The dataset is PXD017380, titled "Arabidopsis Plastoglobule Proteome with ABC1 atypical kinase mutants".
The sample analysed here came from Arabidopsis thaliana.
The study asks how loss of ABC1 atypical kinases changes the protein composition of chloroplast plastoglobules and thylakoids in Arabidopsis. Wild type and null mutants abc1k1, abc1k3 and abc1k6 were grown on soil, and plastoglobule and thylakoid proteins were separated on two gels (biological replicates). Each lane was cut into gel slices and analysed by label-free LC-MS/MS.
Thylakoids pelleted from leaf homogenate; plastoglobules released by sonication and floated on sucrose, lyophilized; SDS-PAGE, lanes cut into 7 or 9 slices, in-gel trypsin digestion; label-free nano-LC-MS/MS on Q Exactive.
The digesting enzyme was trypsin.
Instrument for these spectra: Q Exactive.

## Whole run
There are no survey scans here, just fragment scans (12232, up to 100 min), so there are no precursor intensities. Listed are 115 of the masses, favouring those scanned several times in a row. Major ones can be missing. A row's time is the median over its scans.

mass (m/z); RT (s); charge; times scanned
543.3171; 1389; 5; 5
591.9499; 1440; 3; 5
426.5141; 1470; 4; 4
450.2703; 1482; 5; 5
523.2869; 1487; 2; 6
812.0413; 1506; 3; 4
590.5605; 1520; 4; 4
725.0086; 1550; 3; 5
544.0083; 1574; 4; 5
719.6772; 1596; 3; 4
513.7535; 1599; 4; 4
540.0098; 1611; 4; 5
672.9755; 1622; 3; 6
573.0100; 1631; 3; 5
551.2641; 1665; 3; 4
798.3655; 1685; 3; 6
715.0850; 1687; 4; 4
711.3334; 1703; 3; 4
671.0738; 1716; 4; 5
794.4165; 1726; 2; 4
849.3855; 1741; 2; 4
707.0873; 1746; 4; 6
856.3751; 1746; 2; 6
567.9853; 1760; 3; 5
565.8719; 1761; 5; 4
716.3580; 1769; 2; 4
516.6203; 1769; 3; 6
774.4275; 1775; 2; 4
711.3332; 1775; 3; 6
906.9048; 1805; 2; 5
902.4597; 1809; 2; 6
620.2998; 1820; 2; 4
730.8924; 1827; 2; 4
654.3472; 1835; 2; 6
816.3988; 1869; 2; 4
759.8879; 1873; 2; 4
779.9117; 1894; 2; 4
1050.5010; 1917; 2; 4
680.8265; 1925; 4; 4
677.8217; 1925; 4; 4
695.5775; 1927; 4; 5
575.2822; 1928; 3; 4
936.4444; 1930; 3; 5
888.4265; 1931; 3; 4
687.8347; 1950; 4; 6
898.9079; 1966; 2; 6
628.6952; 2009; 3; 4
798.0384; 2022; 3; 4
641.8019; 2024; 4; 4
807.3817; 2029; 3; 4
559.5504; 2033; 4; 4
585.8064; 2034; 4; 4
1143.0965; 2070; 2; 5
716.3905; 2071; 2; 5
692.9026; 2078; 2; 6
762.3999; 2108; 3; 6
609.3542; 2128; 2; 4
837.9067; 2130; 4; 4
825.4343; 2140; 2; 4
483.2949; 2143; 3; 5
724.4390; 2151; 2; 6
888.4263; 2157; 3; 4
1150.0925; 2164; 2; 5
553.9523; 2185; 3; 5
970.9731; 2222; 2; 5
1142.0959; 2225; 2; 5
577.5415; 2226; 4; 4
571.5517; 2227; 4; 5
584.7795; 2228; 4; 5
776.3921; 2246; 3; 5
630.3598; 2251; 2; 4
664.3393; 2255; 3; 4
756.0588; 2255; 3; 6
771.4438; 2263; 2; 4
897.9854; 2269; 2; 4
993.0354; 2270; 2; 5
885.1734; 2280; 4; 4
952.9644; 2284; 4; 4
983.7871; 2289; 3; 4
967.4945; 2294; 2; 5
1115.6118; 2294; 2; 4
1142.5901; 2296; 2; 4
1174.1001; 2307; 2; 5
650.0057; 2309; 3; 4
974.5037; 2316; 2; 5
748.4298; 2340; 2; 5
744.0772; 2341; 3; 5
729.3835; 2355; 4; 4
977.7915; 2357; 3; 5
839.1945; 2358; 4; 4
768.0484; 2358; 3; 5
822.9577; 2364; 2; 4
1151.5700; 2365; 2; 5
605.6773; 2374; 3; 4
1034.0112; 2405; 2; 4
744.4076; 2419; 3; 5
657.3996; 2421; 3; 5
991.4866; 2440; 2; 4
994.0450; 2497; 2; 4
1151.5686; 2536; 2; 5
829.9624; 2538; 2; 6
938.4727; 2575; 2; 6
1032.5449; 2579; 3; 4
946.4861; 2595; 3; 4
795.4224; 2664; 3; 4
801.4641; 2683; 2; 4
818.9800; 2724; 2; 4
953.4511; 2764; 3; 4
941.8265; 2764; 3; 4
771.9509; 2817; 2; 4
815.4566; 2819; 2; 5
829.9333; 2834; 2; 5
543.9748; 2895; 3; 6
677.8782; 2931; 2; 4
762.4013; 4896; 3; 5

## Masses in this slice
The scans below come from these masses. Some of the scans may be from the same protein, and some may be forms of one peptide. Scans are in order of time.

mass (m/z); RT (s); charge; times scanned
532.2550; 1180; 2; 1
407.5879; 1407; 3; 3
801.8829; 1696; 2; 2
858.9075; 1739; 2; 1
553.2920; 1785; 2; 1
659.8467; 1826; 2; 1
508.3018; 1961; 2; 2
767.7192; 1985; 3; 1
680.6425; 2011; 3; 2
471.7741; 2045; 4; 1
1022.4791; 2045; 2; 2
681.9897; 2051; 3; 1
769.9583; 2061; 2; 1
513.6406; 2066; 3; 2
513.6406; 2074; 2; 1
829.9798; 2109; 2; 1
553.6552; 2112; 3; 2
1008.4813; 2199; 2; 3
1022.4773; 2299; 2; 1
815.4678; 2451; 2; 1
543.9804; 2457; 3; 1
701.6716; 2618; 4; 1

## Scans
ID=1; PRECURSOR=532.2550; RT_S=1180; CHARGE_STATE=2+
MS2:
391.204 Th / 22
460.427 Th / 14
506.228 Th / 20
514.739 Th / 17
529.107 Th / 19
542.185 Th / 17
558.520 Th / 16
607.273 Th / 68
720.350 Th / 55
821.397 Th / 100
Best match: NQTITDDTR [0.99]
Protein: Phosphoglycerate kinase 1, chloroplastic (PGK1, Q9LD57)
Ion assignments: y4 at 506.228; y5 at 607.273; y6 at 720.350; y7 at 821.397

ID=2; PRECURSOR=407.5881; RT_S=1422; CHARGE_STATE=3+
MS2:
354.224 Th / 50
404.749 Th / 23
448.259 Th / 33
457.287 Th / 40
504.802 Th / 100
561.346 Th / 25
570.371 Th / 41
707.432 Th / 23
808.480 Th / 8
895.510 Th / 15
Best match: VILSTHLGRPK [0.99]
Protein: Phosphoglycerate kinase 1, chloroplastic (PGK1, Q9LD57) (or a close relative)
Ion assignments: y6(2+) at 354.224; y7(2+) at 404.749; y8(2+) at 448.259; y4 at 457.287; y9(2+) at 504.802; y10(2+) at 561.346; y5 at 570.371; y6 at 707.432; y7 at 808.480; y8 at 895.510

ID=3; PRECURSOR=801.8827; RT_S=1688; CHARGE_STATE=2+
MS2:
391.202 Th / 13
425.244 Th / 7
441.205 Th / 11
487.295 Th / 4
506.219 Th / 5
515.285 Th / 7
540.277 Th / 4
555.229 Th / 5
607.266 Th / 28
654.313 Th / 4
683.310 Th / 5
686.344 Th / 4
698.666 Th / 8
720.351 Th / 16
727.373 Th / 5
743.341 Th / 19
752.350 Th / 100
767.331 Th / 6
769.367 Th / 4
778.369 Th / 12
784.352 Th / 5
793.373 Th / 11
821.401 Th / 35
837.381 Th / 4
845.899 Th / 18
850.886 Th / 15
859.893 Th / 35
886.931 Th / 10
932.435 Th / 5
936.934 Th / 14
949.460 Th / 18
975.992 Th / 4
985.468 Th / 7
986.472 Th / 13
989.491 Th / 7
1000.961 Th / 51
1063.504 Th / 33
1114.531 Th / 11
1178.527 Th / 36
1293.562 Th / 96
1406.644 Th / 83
Compared with scan 1, the neutral mass is about 539.26 Da heavier. Recurring here: that scan's y4, y5, y6 and y7.
Best match: VPLDDNQTITDDTR [0.99]
Protein: Phosphoglycerate kinase 1, chloroplastic (PGK1, Q9LD57)
Ion assignments: b4 at 425.244; y4 at 506.219; y5 at 607.266; b6 at 654.313; y6 at 720.351; y13-H2O(2+) at 743.341; y13(2+) at 752.350; precursor-NH3(2+) at 793.373; y7 at 821.401; y8-NH3 at 932.435; y8 at 949.460; y9 at 1063.504; y10 at 1178.527; y11 at 1293.562; y12 at 1406.644

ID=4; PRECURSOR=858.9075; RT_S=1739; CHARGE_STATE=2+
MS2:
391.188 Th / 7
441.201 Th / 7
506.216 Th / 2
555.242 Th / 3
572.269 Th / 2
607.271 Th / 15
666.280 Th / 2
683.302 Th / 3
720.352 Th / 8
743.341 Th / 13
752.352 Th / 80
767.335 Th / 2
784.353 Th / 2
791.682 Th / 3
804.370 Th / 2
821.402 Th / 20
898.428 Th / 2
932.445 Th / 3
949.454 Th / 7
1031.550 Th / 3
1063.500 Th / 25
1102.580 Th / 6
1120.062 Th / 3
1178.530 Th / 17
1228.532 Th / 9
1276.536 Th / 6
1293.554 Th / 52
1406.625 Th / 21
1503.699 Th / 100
Compared with scan 3, this peptide measures about 114.05 Da heavier. Recurring here: scan 3's y6, y7, y8, y9, y10, y11, y12 and y13(2+).
Best match: NVPLDDNQTITDDTR [0.99]
Protein: Phosphoglycerate kinase 1, chloroplastic (PGK1, Q9LD57)
Ion assignments: y3 at 391.188; internal PLDD at 441.201; y4 at 506.216; internal PLDDN at 555.242; y5 at 607.271; internal PLDDNQ at 683.302; y6 at 720.352; y13-H2O(2+) at 743.341; y13(2+) at 752.352; y7-NH3 at 804.370; y7 at 821.402; y8-NH3 at 932.445; y8 at 949.454; y9 at 1063.500; y10 at 1178.530; y11-NH3 at 1276.536; y11 at 1293.554; y12 at 1406.625; y13 at 1503.699

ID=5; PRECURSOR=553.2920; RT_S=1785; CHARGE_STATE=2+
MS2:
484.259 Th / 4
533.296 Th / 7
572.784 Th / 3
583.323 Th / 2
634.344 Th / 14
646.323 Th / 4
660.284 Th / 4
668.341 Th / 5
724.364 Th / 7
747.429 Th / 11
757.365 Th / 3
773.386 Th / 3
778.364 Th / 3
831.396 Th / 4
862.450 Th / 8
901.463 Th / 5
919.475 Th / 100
Best match: SVGDLTSADLK [0.99]
Protein: Phosphoglycerate kinase 1, chloroplastic (PGK1, Q9LD57)
Ion assignments: y5 at 533.296; y6 at 634.344; y7 at 747.429; y8 at 862.450; y9-H2O at 901.463; y9 at 919.475

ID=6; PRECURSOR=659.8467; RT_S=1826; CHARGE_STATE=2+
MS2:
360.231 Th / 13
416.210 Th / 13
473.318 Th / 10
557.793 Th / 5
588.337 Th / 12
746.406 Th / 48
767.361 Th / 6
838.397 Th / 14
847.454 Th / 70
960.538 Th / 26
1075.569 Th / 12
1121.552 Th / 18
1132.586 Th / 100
Compared with scan 5, this peptide measures about 213.11 Da heavier. Moved by the same mass: scan 5's y5 to 746.406 (y7 here), y6 to 847.454 (y8 here), y7 to 960.538 (y9 here), y8 to 1075.569 (y10 here), y9 to 1132.586 (y11 here).
Best match: SVGDLTSADLK(+27.99)GK [0.80] or SVGDLTSADLKGK(+27.99) [0.05]
Protein: Phosphoglycerate kinase 1, chloroplastic (PGK1, Q9LD57)
Ion assignments, taking the likeliest candidate: y11-H2O(2+) at 557.793; y5 at 588.337; y7 at 746.406; y8 at 847.454; y9 at 960.538; y10 at 1075.569; y11 at 1132.586

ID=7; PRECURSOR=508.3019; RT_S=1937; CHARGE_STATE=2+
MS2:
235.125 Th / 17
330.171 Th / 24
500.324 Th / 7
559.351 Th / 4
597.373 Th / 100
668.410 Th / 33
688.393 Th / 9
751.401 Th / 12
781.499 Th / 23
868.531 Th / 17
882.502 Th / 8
Best match: FSLAPLVP(+15.99)R [0.65] or FSLAP(+15.99)LVPR [0.05]
Protein: Phosphoglycerate kinase 1, chloroplastic (PGK1, Q9LD57) (or a close relative), if the peptide is right
Ion assignments, taking the likeliest candidate: y4 at 500.324; y5 at 597.373; y6 at 668.410; y7 at 781.499; y8 at 868.531

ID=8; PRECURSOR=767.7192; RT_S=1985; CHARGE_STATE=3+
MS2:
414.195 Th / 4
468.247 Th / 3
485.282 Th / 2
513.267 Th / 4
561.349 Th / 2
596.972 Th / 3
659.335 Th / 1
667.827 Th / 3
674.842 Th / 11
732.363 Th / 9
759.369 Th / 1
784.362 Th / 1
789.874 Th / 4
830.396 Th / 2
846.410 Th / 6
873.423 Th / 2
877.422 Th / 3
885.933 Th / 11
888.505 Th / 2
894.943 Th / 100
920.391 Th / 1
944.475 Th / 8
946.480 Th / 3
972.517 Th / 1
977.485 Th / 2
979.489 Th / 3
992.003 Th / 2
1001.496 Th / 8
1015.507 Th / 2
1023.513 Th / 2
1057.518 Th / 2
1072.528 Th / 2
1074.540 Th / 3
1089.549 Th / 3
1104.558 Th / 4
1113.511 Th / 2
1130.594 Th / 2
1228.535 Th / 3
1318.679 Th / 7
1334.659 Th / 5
Best match: no confident match

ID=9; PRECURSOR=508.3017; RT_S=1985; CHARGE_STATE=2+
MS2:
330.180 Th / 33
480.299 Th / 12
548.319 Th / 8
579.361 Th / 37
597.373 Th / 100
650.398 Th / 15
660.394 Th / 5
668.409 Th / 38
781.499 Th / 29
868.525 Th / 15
Best match: FSLAP(+15.99)LVPR [0.35] or FSLAPLVP(+15.99)R [0.35]
Protein: Phosphoglycerate kinase 1, chloroplastic (PGK1, Q9LD57) (or a close relative), if the peptide is right
Ion assignments, taking the likeliest candidate: b3-H2O at 330.180; y5 at 597.373; y6 at 668.409; y7 at 781.499; y8 at 868.525

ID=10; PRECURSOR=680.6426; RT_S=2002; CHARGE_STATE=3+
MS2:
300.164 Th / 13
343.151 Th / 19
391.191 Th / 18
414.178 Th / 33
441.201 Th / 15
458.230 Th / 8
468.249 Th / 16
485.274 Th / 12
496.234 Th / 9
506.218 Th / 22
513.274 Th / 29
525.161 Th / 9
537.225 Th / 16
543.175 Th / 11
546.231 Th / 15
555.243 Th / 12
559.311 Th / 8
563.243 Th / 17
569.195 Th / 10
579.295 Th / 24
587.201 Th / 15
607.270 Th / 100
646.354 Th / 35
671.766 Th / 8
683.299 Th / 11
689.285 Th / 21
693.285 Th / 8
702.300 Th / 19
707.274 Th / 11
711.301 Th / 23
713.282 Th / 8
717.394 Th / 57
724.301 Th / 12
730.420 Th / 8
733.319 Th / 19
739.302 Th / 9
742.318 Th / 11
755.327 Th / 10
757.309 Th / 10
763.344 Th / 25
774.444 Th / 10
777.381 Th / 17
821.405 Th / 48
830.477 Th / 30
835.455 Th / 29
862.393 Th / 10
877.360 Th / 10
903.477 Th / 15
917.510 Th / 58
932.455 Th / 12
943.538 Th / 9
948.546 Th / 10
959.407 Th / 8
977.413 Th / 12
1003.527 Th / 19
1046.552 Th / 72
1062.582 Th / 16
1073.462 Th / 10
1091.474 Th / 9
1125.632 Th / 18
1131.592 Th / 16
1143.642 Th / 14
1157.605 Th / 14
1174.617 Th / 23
Best match: ADLNVPLDDNQTITDDTR with an aluminium ion in place of three protons (+23.958 Da) (unlocalised) [0.40]
Protein: Phosphoglycerate kinase 1, chloroplastic (PGK1, Q9LD57), if the peptide is right
Ion assignments: y3 at 391.191; a5 at 485.274; b5-NH3 at 496.234; y4 at 506.218; b5 at 513.274; y5 at 607.270; y13-H2O(2+) at 755.327; y7 at 821.405; b8 at 862.393; b9-H2O at 959.407; b9 at 977.413; b10-H2O at 1073.462; b10 at 1091.474

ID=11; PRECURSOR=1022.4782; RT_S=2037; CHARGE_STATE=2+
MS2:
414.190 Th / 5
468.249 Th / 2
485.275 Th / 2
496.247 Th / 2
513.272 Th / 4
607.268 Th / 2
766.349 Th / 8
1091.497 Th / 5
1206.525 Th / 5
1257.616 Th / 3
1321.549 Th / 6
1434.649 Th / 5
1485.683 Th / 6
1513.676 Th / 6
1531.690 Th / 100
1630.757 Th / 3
Best match: ADLNVPLDDNQT(+27.99)ITDDTR [0.35]
Protein: Phosphoglycerate kinase 1, chloroplastic (PGK1, Q9LD57), if the peptide is right
Ion assignments: a5 at 485.275; b5 at 513.272; y5 at 607.268; y13(2+) at 766.349; y9 at 1091.497; y10 at 1206.525; y11 at 1321.549; y12 at 1434.649; y13-H2O at 1513.676; y13 at 1531.690; y14 at 1630.757

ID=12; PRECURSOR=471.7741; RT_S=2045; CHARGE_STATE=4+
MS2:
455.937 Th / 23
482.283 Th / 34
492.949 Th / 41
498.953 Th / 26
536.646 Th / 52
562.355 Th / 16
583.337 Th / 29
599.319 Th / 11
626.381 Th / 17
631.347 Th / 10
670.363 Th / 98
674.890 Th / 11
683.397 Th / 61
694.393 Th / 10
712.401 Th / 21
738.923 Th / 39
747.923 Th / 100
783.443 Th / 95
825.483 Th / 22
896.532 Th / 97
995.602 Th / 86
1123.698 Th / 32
Best match: YLIENGAKVILSTHLGR [0.99]
Protein: Phosphoglycerate kinase 1, chloroplastic (PGK1, Q9LD57)
Ion assignments: y13(3+) at 455.937; y4 at 482.283; y14(3+) at 498.953; y15(3+) at 536.646; y10(2+) at 562.355; y5 at 583.337; y12(2+) at 626.381; y6 at 670.363; y13-NH3(2+) at 674.890; y13(2+) at 683.397; y14-H2O(2+) at 738.923; y14(2+) at 747.923; y7 at 783.443; y8 at 896.532; y9 at 995.602; y10 at 1123.698

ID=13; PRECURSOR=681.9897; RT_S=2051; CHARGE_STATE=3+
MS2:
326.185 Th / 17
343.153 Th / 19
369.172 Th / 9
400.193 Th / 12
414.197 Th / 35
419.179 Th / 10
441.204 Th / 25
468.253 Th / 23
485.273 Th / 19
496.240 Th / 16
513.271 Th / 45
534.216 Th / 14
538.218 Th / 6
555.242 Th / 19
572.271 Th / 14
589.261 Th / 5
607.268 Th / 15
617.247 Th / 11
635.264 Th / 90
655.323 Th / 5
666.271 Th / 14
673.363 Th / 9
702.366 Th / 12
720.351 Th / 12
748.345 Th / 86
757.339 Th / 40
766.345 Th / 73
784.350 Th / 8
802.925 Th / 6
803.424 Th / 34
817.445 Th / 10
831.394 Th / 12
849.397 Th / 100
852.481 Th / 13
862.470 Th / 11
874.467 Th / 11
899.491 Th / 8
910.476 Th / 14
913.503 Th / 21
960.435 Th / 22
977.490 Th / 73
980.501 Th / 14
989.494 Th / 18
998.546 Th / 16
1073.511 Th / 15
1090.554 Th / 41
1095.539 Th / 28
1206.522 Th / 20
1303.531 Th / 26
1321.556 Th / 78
Best match: ADLNVPLDDNQTITDDT(+27.99)R [0.35]
Protein: Phosphoglycerate kinase 1, chloroplastic (PGK1, Q9LD57), if the peptide is right
Ion assignments: b4 at 414.197; a5 at 485.273; b5-NH3 at 496.240; b5 at 513.271; y4 at 534.216; internal PLDDN at 555.242; y5-H2O at 617.247; y5 at 635.264; y6 at 748.345; y13-H2O(2+) at 757.339; y13(2+) at 766.345; y7-H2O at 831.394; y7 at 849.397; y8-NH3 at 960.435; y10 at 1206.522; y11-H2O at 1303.531; y11 at 1321.556

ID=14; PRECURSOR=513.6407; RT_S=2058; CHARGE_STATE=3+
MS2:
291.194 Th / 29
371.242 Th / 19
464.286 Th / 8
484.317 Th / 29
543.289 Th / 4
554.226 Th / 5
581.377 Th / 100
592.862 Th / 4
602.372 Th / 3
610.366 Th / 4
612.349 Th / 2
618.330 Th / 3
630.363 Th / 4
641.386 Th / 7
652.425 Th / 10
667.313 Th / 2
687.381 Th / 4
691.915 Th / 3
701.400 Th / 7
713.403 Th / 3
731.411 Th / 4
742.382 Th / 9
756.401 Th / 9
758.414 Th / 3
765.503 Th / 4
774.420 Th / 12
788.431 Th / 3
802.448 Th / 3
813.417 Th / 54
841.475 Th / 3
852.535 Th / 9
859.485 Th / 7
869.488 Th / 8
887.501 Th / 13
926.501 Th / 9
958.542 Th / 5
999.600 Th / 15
Best match: GVTPK(+57.02)FSLAPLVPR [0.90]
Protein: Phosphoglycerate kinase 1, chloroplastic (PGK1, Q9LD57) (or a close relative)
Ion assignments: y5(2+) at 291.194; y3 at 371.242; y4 at 484.317; y5 at 581.377; y10(2+) at 592.862; internal PK(+57.02)FSL at 630.363; y11(2+) at 641.386; y6 at 652.425; b6 at 687.381; y12(2+) at 691.915; internal PK(+57.02)FSLA at 701.400; b7-H2O at 756.401; y7 at 765.503; b7 at 774.420; y8 at 852.535; b8-H2O at 869.488; b8 at 887.501; b9 at 958.542; y9 at 999.600

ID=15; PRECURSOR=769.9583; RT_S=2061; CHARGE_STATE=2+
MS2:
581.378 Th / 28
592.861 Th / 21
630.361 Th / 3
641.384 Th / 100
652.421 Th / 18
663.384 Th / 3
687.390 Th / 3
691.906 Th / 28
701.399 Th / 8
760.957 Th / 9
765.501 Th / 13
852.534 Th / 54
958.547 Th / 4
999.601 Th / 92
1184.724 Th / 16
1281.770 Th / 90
Same neutral mass as scan 14, in a different charge state and at about the same time. The peaks in common include scan 14's y5, y6, y7, y8, y9, y10(2+), y11(2+) and y12(2+).
Best match: GVTPK(+57.02)FSLAPLVPR [0.90]
Protein: Phosphoglycerate kinase 1, chloroplastic (PGK1, Q9LD57) (or a close relative)
Ion assignments: y5 at 581.378; y10(2+) at 592.861; internal PK(+57.02)FSL at 630.361; y11(2+) at 641.384; y6 at 652.421; b6 at 687.390; y12(2+) at 691.906; internal PK(+57.02)FSLA at 701.399; precursor-H2O(2+) at 760.957; y7 at 765.501; y8 at 852.534; b9 at 958.547; y9 at 999.601; y10 at 1184.724; y11 at 1281.770

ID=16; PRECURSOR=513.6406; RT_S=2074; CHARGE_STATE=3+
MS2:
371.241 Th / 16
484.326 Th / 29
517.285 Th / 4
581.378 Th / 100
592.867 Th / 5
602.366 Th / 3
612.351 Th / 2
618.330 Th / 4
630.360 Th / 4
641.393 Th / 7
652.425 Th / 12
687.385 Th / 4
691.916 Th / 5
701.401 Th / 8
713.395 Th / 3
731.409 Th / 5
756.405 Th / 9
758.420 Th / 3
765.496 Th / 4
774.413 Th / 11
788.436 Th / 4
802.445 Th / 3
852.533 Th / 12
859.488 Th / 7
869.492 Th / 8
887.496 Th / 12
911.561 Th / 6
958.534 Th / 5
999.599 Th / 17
The same precursor as scan 14 and at about the same time. Recurring here: that scan's y5, y6, y7, y8, y9, y10(2+), y11(2+) and y12(2+).
Best match: GVTPK(+57.02)FSLAPLVPR [0.90]
Protein: Phosphoglycerate kinase 1, chloroplastic (PGK1, Q9LD57) (or a close relative)
Ion assignments: y3 at 371.241; y4 at 484.326; y5 at 581.378; y10(2+) at 592.867; internal PK(+57.02)FSL at 630.360; y11(2+) at 641.393; y6 at 652.425; b6 at 687.385; y12(2+) at 691.916; internal PK(+57.02)FSLA at 701.401; b7-H2O at 756.405; y7 at 765.496; b7 at 774.413; y8 at 852.533; b8-H2O at 869.492; b8 at 887.496; b9 at 958.534; y9 at 999.599

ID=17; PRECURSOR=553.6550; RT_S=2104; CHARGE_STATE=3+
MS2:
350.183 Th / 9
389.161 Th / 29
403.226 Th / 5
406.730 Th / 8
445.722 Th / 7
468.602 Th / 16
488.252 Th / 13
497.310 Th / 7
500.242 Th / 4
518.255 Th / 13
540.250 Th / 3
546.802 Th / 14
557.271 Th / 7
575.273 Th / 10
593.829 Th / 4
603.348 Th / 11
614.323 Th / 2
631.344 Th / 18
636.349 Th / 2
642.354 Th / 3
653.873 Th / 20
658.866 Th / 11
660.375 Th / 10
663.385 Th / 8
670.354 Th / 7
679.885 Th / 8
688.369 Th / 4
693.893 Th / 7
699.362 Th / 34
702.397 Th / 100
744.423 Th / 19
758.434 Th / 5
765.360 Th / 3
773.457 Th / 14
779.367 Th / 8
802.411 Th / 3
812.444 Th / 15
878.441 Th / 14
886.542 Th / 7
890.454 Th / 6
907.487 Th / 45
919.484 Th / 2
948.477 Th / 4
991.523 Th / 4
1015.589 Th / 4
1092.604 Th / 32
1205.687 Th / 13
Best match: AAIPTIK(+57.02)YLIENGAK [0.90]
Protein: Phosphoglycerate kinase 1, chloroplastic (PGK1, Q9LD57)
Ion assignments: y12(3+) at 468.602; internal PTIK(+57.02) at 497.310; y5-H2O at 500.242; y5 at 518.255; y9(2+) at 546.802; y10(2+) at 603.348; y6 at 631.344; y11(2+) at 653.873; internal PTIK(+57.02)Y at 660.375; y12(2+) at 702.397; y7 at 744.423; internal PTIK(+57.02)YL at 773.457; y8-NH3 at 890.454; y8 at 907.487; y9 at 1092.604; y10 at 1205.687

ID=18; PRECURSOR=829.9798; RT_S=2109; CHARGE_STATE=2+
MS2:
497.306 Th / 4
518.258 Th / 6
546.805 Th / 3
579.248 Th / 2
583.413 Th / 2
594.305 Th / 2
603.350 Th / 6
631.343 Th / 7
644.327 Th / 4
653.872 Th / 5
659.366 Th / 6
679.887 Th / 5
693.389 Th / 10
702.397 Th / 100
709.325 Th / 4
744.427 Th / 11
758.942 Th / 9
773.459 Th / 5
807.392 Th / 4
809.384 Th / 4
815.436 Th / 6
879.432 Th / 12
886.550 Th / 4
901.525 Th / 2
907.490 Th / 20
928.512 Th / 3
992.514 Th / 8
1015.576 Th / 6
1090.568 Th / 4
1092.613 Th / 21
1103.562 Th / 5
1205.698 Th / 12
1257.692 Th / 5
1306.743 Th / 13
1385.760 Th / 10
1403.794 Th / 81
The same neutral mass as scan 17, at another charge and at about the same time. The peaks in common include scan 17's y7, y8, y9, y9(2+), y10, y10(2+), y11(2+) and y12(2+).
Best match: AAIPTIK(+57.02)YLIENGAK [0.90]
Protein: Phosphoglycerate kinase 1, chloroplastic (PGK1, Q9LD57)
Ion assignments: internal PTIK(+57.02) at 497.306; y5 at 518.258; y9(2+) at 546.805; y10(2+) at 603.350; y6 at 631.343; y11(2+) at 653.872; y12-H2O(2+) at 693.389; y12(2+) at 702.397; y7 at 744.427; y13(2+) at 758.942; internal PTIK(+57.02)YL at 773.459; y8 at 907.490; y9 at 1092.613; y10 at 1205.698; y11 at 1306.743; y12 at 1403.794

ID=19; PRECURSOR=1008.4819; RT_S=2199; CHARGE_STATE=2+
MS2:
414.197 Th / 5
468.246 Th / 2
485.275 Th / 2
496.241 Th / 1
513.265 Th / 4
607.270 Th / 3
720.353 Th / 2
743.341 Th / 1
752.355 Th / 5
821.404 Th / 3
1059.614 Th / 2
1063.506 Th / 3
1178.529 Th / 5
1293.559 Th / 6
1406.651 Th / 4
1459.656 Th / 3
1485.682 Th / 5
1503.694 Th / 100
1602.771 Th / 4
Compared with scan 4, the neutral mass is about 299.15 Da heavier. The peaks in common include that scan's y6, y7, y9, y10, y11, y12, y13 and y13(2+).
Best match: ADLNVPLDDNQTITDDTR [0.99]
Protein: Phosphoglycerate kinase 1, chloroplastic (PGK1, Q9LD57)
Ion assignments: b4 at 414.197; a5 at 485.275; b5-NH3 at 496.241; b5 at 513.265; y5 at 607.270; y6 at 720.353; y13-H2O(2+) at 743.341; y13(2+) at 752.355; y7 at 821.404; y9 at 1063.506; y10 at 1178.529; y11 at 1293.559; y12 at 1406.651; y13-H2O at 1485.682; y13 at 1503.694; y14 at 1602.771

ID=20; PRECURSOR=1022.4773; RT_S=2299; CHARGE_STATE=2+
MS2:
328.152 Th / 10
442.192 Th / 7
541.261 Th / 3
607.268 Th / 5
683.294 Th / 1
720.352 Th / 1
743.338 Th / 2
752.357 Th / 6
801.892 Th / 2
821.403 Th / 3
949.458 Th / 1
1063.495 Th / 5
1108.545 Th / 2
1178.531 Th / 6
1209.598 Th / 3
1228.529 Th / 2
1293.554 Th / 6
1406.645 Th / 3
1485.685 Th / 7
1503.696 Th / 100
Relative to scan 19, the neutral mass is about 27.99 Da heavier. Shared peaks include that scan's y6, y7, y9, y10, y11, y12, y13 and y13(2+). Shifted by that mass: scan 19's b4 to 442.192, b5 to 541.261.
Best match: (+27.99)-ADLNVPLDDNQTITDDTR [0.85]
Protein: Phosphoglycerate kinase 1, chloroplastic (PGK1, Q9LD57)
Ion assignments: b3 at 328.152; b4 at 442.192; b5 at 541.261; y5 at 607.268; y6 at 720.352; y13-H2O(2+) at 743.338; y13(2+) at 752.357; y14(2+) at 801.892; y7 at 821.403; y8 at 949.458; y9 at 1063.495; y10 at 1178.531; y11 at 1293.554; y12 at 1406.645; y13-H2O at 1485.685; y13 at 1503.696

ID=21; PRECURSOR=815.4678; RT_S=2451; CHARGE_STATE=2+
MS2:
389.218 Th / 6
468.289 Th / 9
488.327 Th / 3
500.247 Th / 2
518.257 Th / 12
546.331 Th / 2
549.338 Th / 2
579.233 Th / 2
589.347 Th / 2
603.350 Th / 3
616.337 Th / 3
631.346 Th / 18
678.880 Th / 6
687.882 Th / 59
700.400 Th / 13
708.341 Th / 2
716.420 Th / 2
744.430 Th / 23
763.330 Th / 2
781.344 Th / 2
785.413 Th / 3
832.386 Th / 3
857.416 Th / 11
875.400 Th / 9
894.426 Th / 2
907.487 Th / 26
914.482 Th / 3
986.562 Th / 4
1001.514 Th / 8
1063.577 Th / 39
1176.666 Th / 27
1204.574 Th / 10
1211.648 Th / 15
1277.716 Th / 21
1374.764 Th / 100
Compared with scan 17, the neutral mass is about 29.02 Da lighter. Recurring here: that scan's y5, y6, y7 and y8. Moved by the same mass, divided by the ion's charge: scan 17's y9 to 1063.577, y10 to 1176.666, y12(2+) to 687.882.
Best match: AAIPTIK(+27.99)YLIENGAK [0.90]
Protein: Phosphoglycerate kinase 1, chloroplastic (PGK1, Q9LD57)
Ion assignments: y4 at 389.218; y5-H2O at 500.247; y5 at 518.257; internal IK(+27.99)YL at 546.331; b6-H2O at 549.338; y6 at 631.346; y12-H2O(2+) at 678.880; y12(2+) at 687.882; y7 at 744.430; y8 at 907.487; y9 at 1063.577; y10 at 1176.666; y11 at 1277.716; y12 at 1374.764

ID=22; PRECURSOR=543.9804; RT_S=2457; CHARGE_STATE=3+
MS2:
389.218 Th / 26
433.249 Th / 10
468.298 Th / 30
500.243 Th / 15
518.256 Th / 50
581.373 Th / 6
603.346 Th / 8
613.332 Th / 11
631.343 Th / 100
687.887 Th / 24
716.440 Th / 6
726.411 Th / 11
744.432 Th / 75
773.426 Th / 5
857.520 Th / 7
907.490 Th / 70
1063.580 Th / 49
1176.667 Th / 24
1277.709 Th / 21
Same neutral mass as scan 21, in a different charge state and at about the same time. Shared peaks include that scan's y5, y6, y7, y8, y9, y10, y11 and y12(2+).
Best match: AAIPTIK(+27.99)YLIENGAK [0.90]
Protein: Phosphoglycerate kinase 1, chloroplastic (PGK1, Q9LD57)
Ion assignments: y4 at 389.218; internal IK(+27.99)Y at 433.249; y5-H2O at 500.243; y5 at 518.256; y6-H2O at 613.332; y6 at 631.343; y12(2+) at 687.887; y7-H2O at 726.411; y7 at 744.432; y8 at 907.490; y9 at 1063.580; y10 at 1176.667; y11 at 1277.709

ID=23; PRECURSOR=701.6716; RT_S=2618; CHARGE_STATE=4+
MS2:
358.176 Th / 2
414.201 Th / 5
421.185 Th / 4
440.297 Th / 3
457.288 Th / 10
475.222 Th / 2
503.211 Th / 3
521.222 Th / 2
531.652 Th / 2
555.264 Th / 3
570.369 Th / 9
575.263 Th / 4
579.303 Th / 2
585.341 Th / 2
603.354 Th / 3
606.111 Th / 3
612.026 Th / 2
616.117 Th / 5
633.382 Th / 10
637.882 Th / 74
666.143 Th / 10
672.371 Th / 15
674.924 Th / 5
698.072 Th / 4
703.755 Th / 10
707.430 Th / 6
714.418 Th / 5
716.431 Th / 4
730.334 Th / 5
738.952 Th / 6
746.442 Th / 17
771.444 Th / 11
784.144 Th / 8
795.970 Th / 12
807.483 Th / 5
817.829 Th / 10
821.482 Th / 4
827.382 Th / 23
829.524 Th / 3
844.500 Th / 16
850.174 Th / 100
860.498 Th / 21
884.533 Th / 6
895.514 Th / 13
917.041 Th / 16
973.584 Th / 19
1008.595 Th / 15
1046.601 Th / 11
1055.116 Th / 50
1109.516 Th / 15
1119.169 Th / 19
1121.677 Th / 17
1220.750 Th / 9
Against scan 2, the neutral mass is about 1582.91 Da heavier. Shared peaks include scan 2's y4, y5, y6 and y8.
Best match: AAIPTIKYLIENGAKVILSTHLGRPK [0.99]
Protein: Phosphoglycerate kinase 1, chloroplastic (PGK1, Q9LD57)
Ion assignments: internal IENG at 414.201; y4 at 457.288; y5 at 570.369; internal PTIKY at 603.354; y23(4+) at 637.882; y12(2+) at 674.924; y19(3+) at 703.755; y6 at 707.430; internal PTIKYL at 716.431; y14(2+) at 738.952; y20(3+) at 746.442; y21(3+) at 784.144; y15(2+) at 795.970; y22(3+) at 817.829; y23(3+) at 850.174; y16(2+) at 860.498; y8 at 895.514; y17(2+) at 917.041; y18(2+) at 973.584; y9 at 1008.595; y19-NH3(2+) at 1046.601; y19(2+) at 1055.116; y20(2+) at 1119.169; y10 at 1121.677; y11 at 1220.750

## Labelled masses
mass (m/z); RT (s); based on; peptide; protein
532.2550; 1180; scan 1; NQTITDDTR; PGK1
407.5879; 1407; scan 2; VILSTHLGRPK; PGK1 (or a close relative)
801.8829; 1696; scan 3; VPLDDNQTITDDTR; PGK1
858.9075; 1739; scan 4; NVPLDDNQTITDDTR; PGK1
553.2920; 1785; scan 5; SVGDLTSADLK; PGK1
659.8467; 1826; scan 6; SVGDLTSADLK(+27.99)GK (site uncertain); PGK1
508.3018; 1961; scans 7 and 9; FSLAPLVP(+15.99)R (uncertain); PGK1 (or a close relative), if the peptide is right
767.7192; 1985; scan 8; not assigned; -
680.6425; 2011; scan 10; ADLNVPLDDNQTITDDTR with an aluminium ion in place of three protons (+23.958 Da) (unlocalised) (only a guess); PGK1, if the peptide is right
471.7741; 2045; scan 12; YLIENGAKVILSTHLGR; PGK1
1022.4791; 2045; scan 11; ADLNVPLDDNQT(+27.99)ITDDTR (only a guess); PGK1, if the peptide is right
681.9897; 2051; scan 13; ADLNVPLDDNQTITDDT(+27.99)R (only a guess); PGK1, if the peptide is right
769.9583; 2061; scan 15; GVTPK(+57.02)FSLAPLVPR; PGK1 (or a close relative)
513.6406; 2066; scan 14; GVTPK(+57.02)FSLAPLVPR; PGK1 (or a close relative)
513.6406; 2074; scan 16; GVTPK(+57.02)FSLAPLVPR; PGK1 (or a close relative)
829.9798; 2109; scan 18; AAIPTIK(+57.02)YLIENGAK; PGK1
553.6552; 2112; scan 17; AAIPTIK(+57.02)YLIENGAK; PGK1
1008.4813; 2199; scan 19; ADLNVPLDDNQTITDDTR; PGK1
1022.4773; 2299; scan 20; (+27.99)-ADLNVPLDDNQTITDDTR; PGK1
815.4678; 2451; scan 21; AAIPTIK(+27.99)YLIENGAK; PGK1
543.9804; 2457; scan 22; AAIPTIK(+27.99)YLIENGAK; PGK1
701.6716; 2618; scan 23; AAIPTIKYLIENGAKVILSTHLGRPK; PGK1

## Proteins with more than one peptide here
- Scans 1, 2, 3, 4, 5, 6, 12, 14, 15, 16, 17, 18, 19, 20, 21, 22 and 23: 11 peptides of Phosphoglycerate kinase 1, chloroplastic (PGK1, Q9LD57). These scans cover residues 81-93, 99-116 and 119-158 of its 481 residues. 2 of the peptides could also come from a close relative. Scans 7, 9, 10, 11 and 13 may belong here too.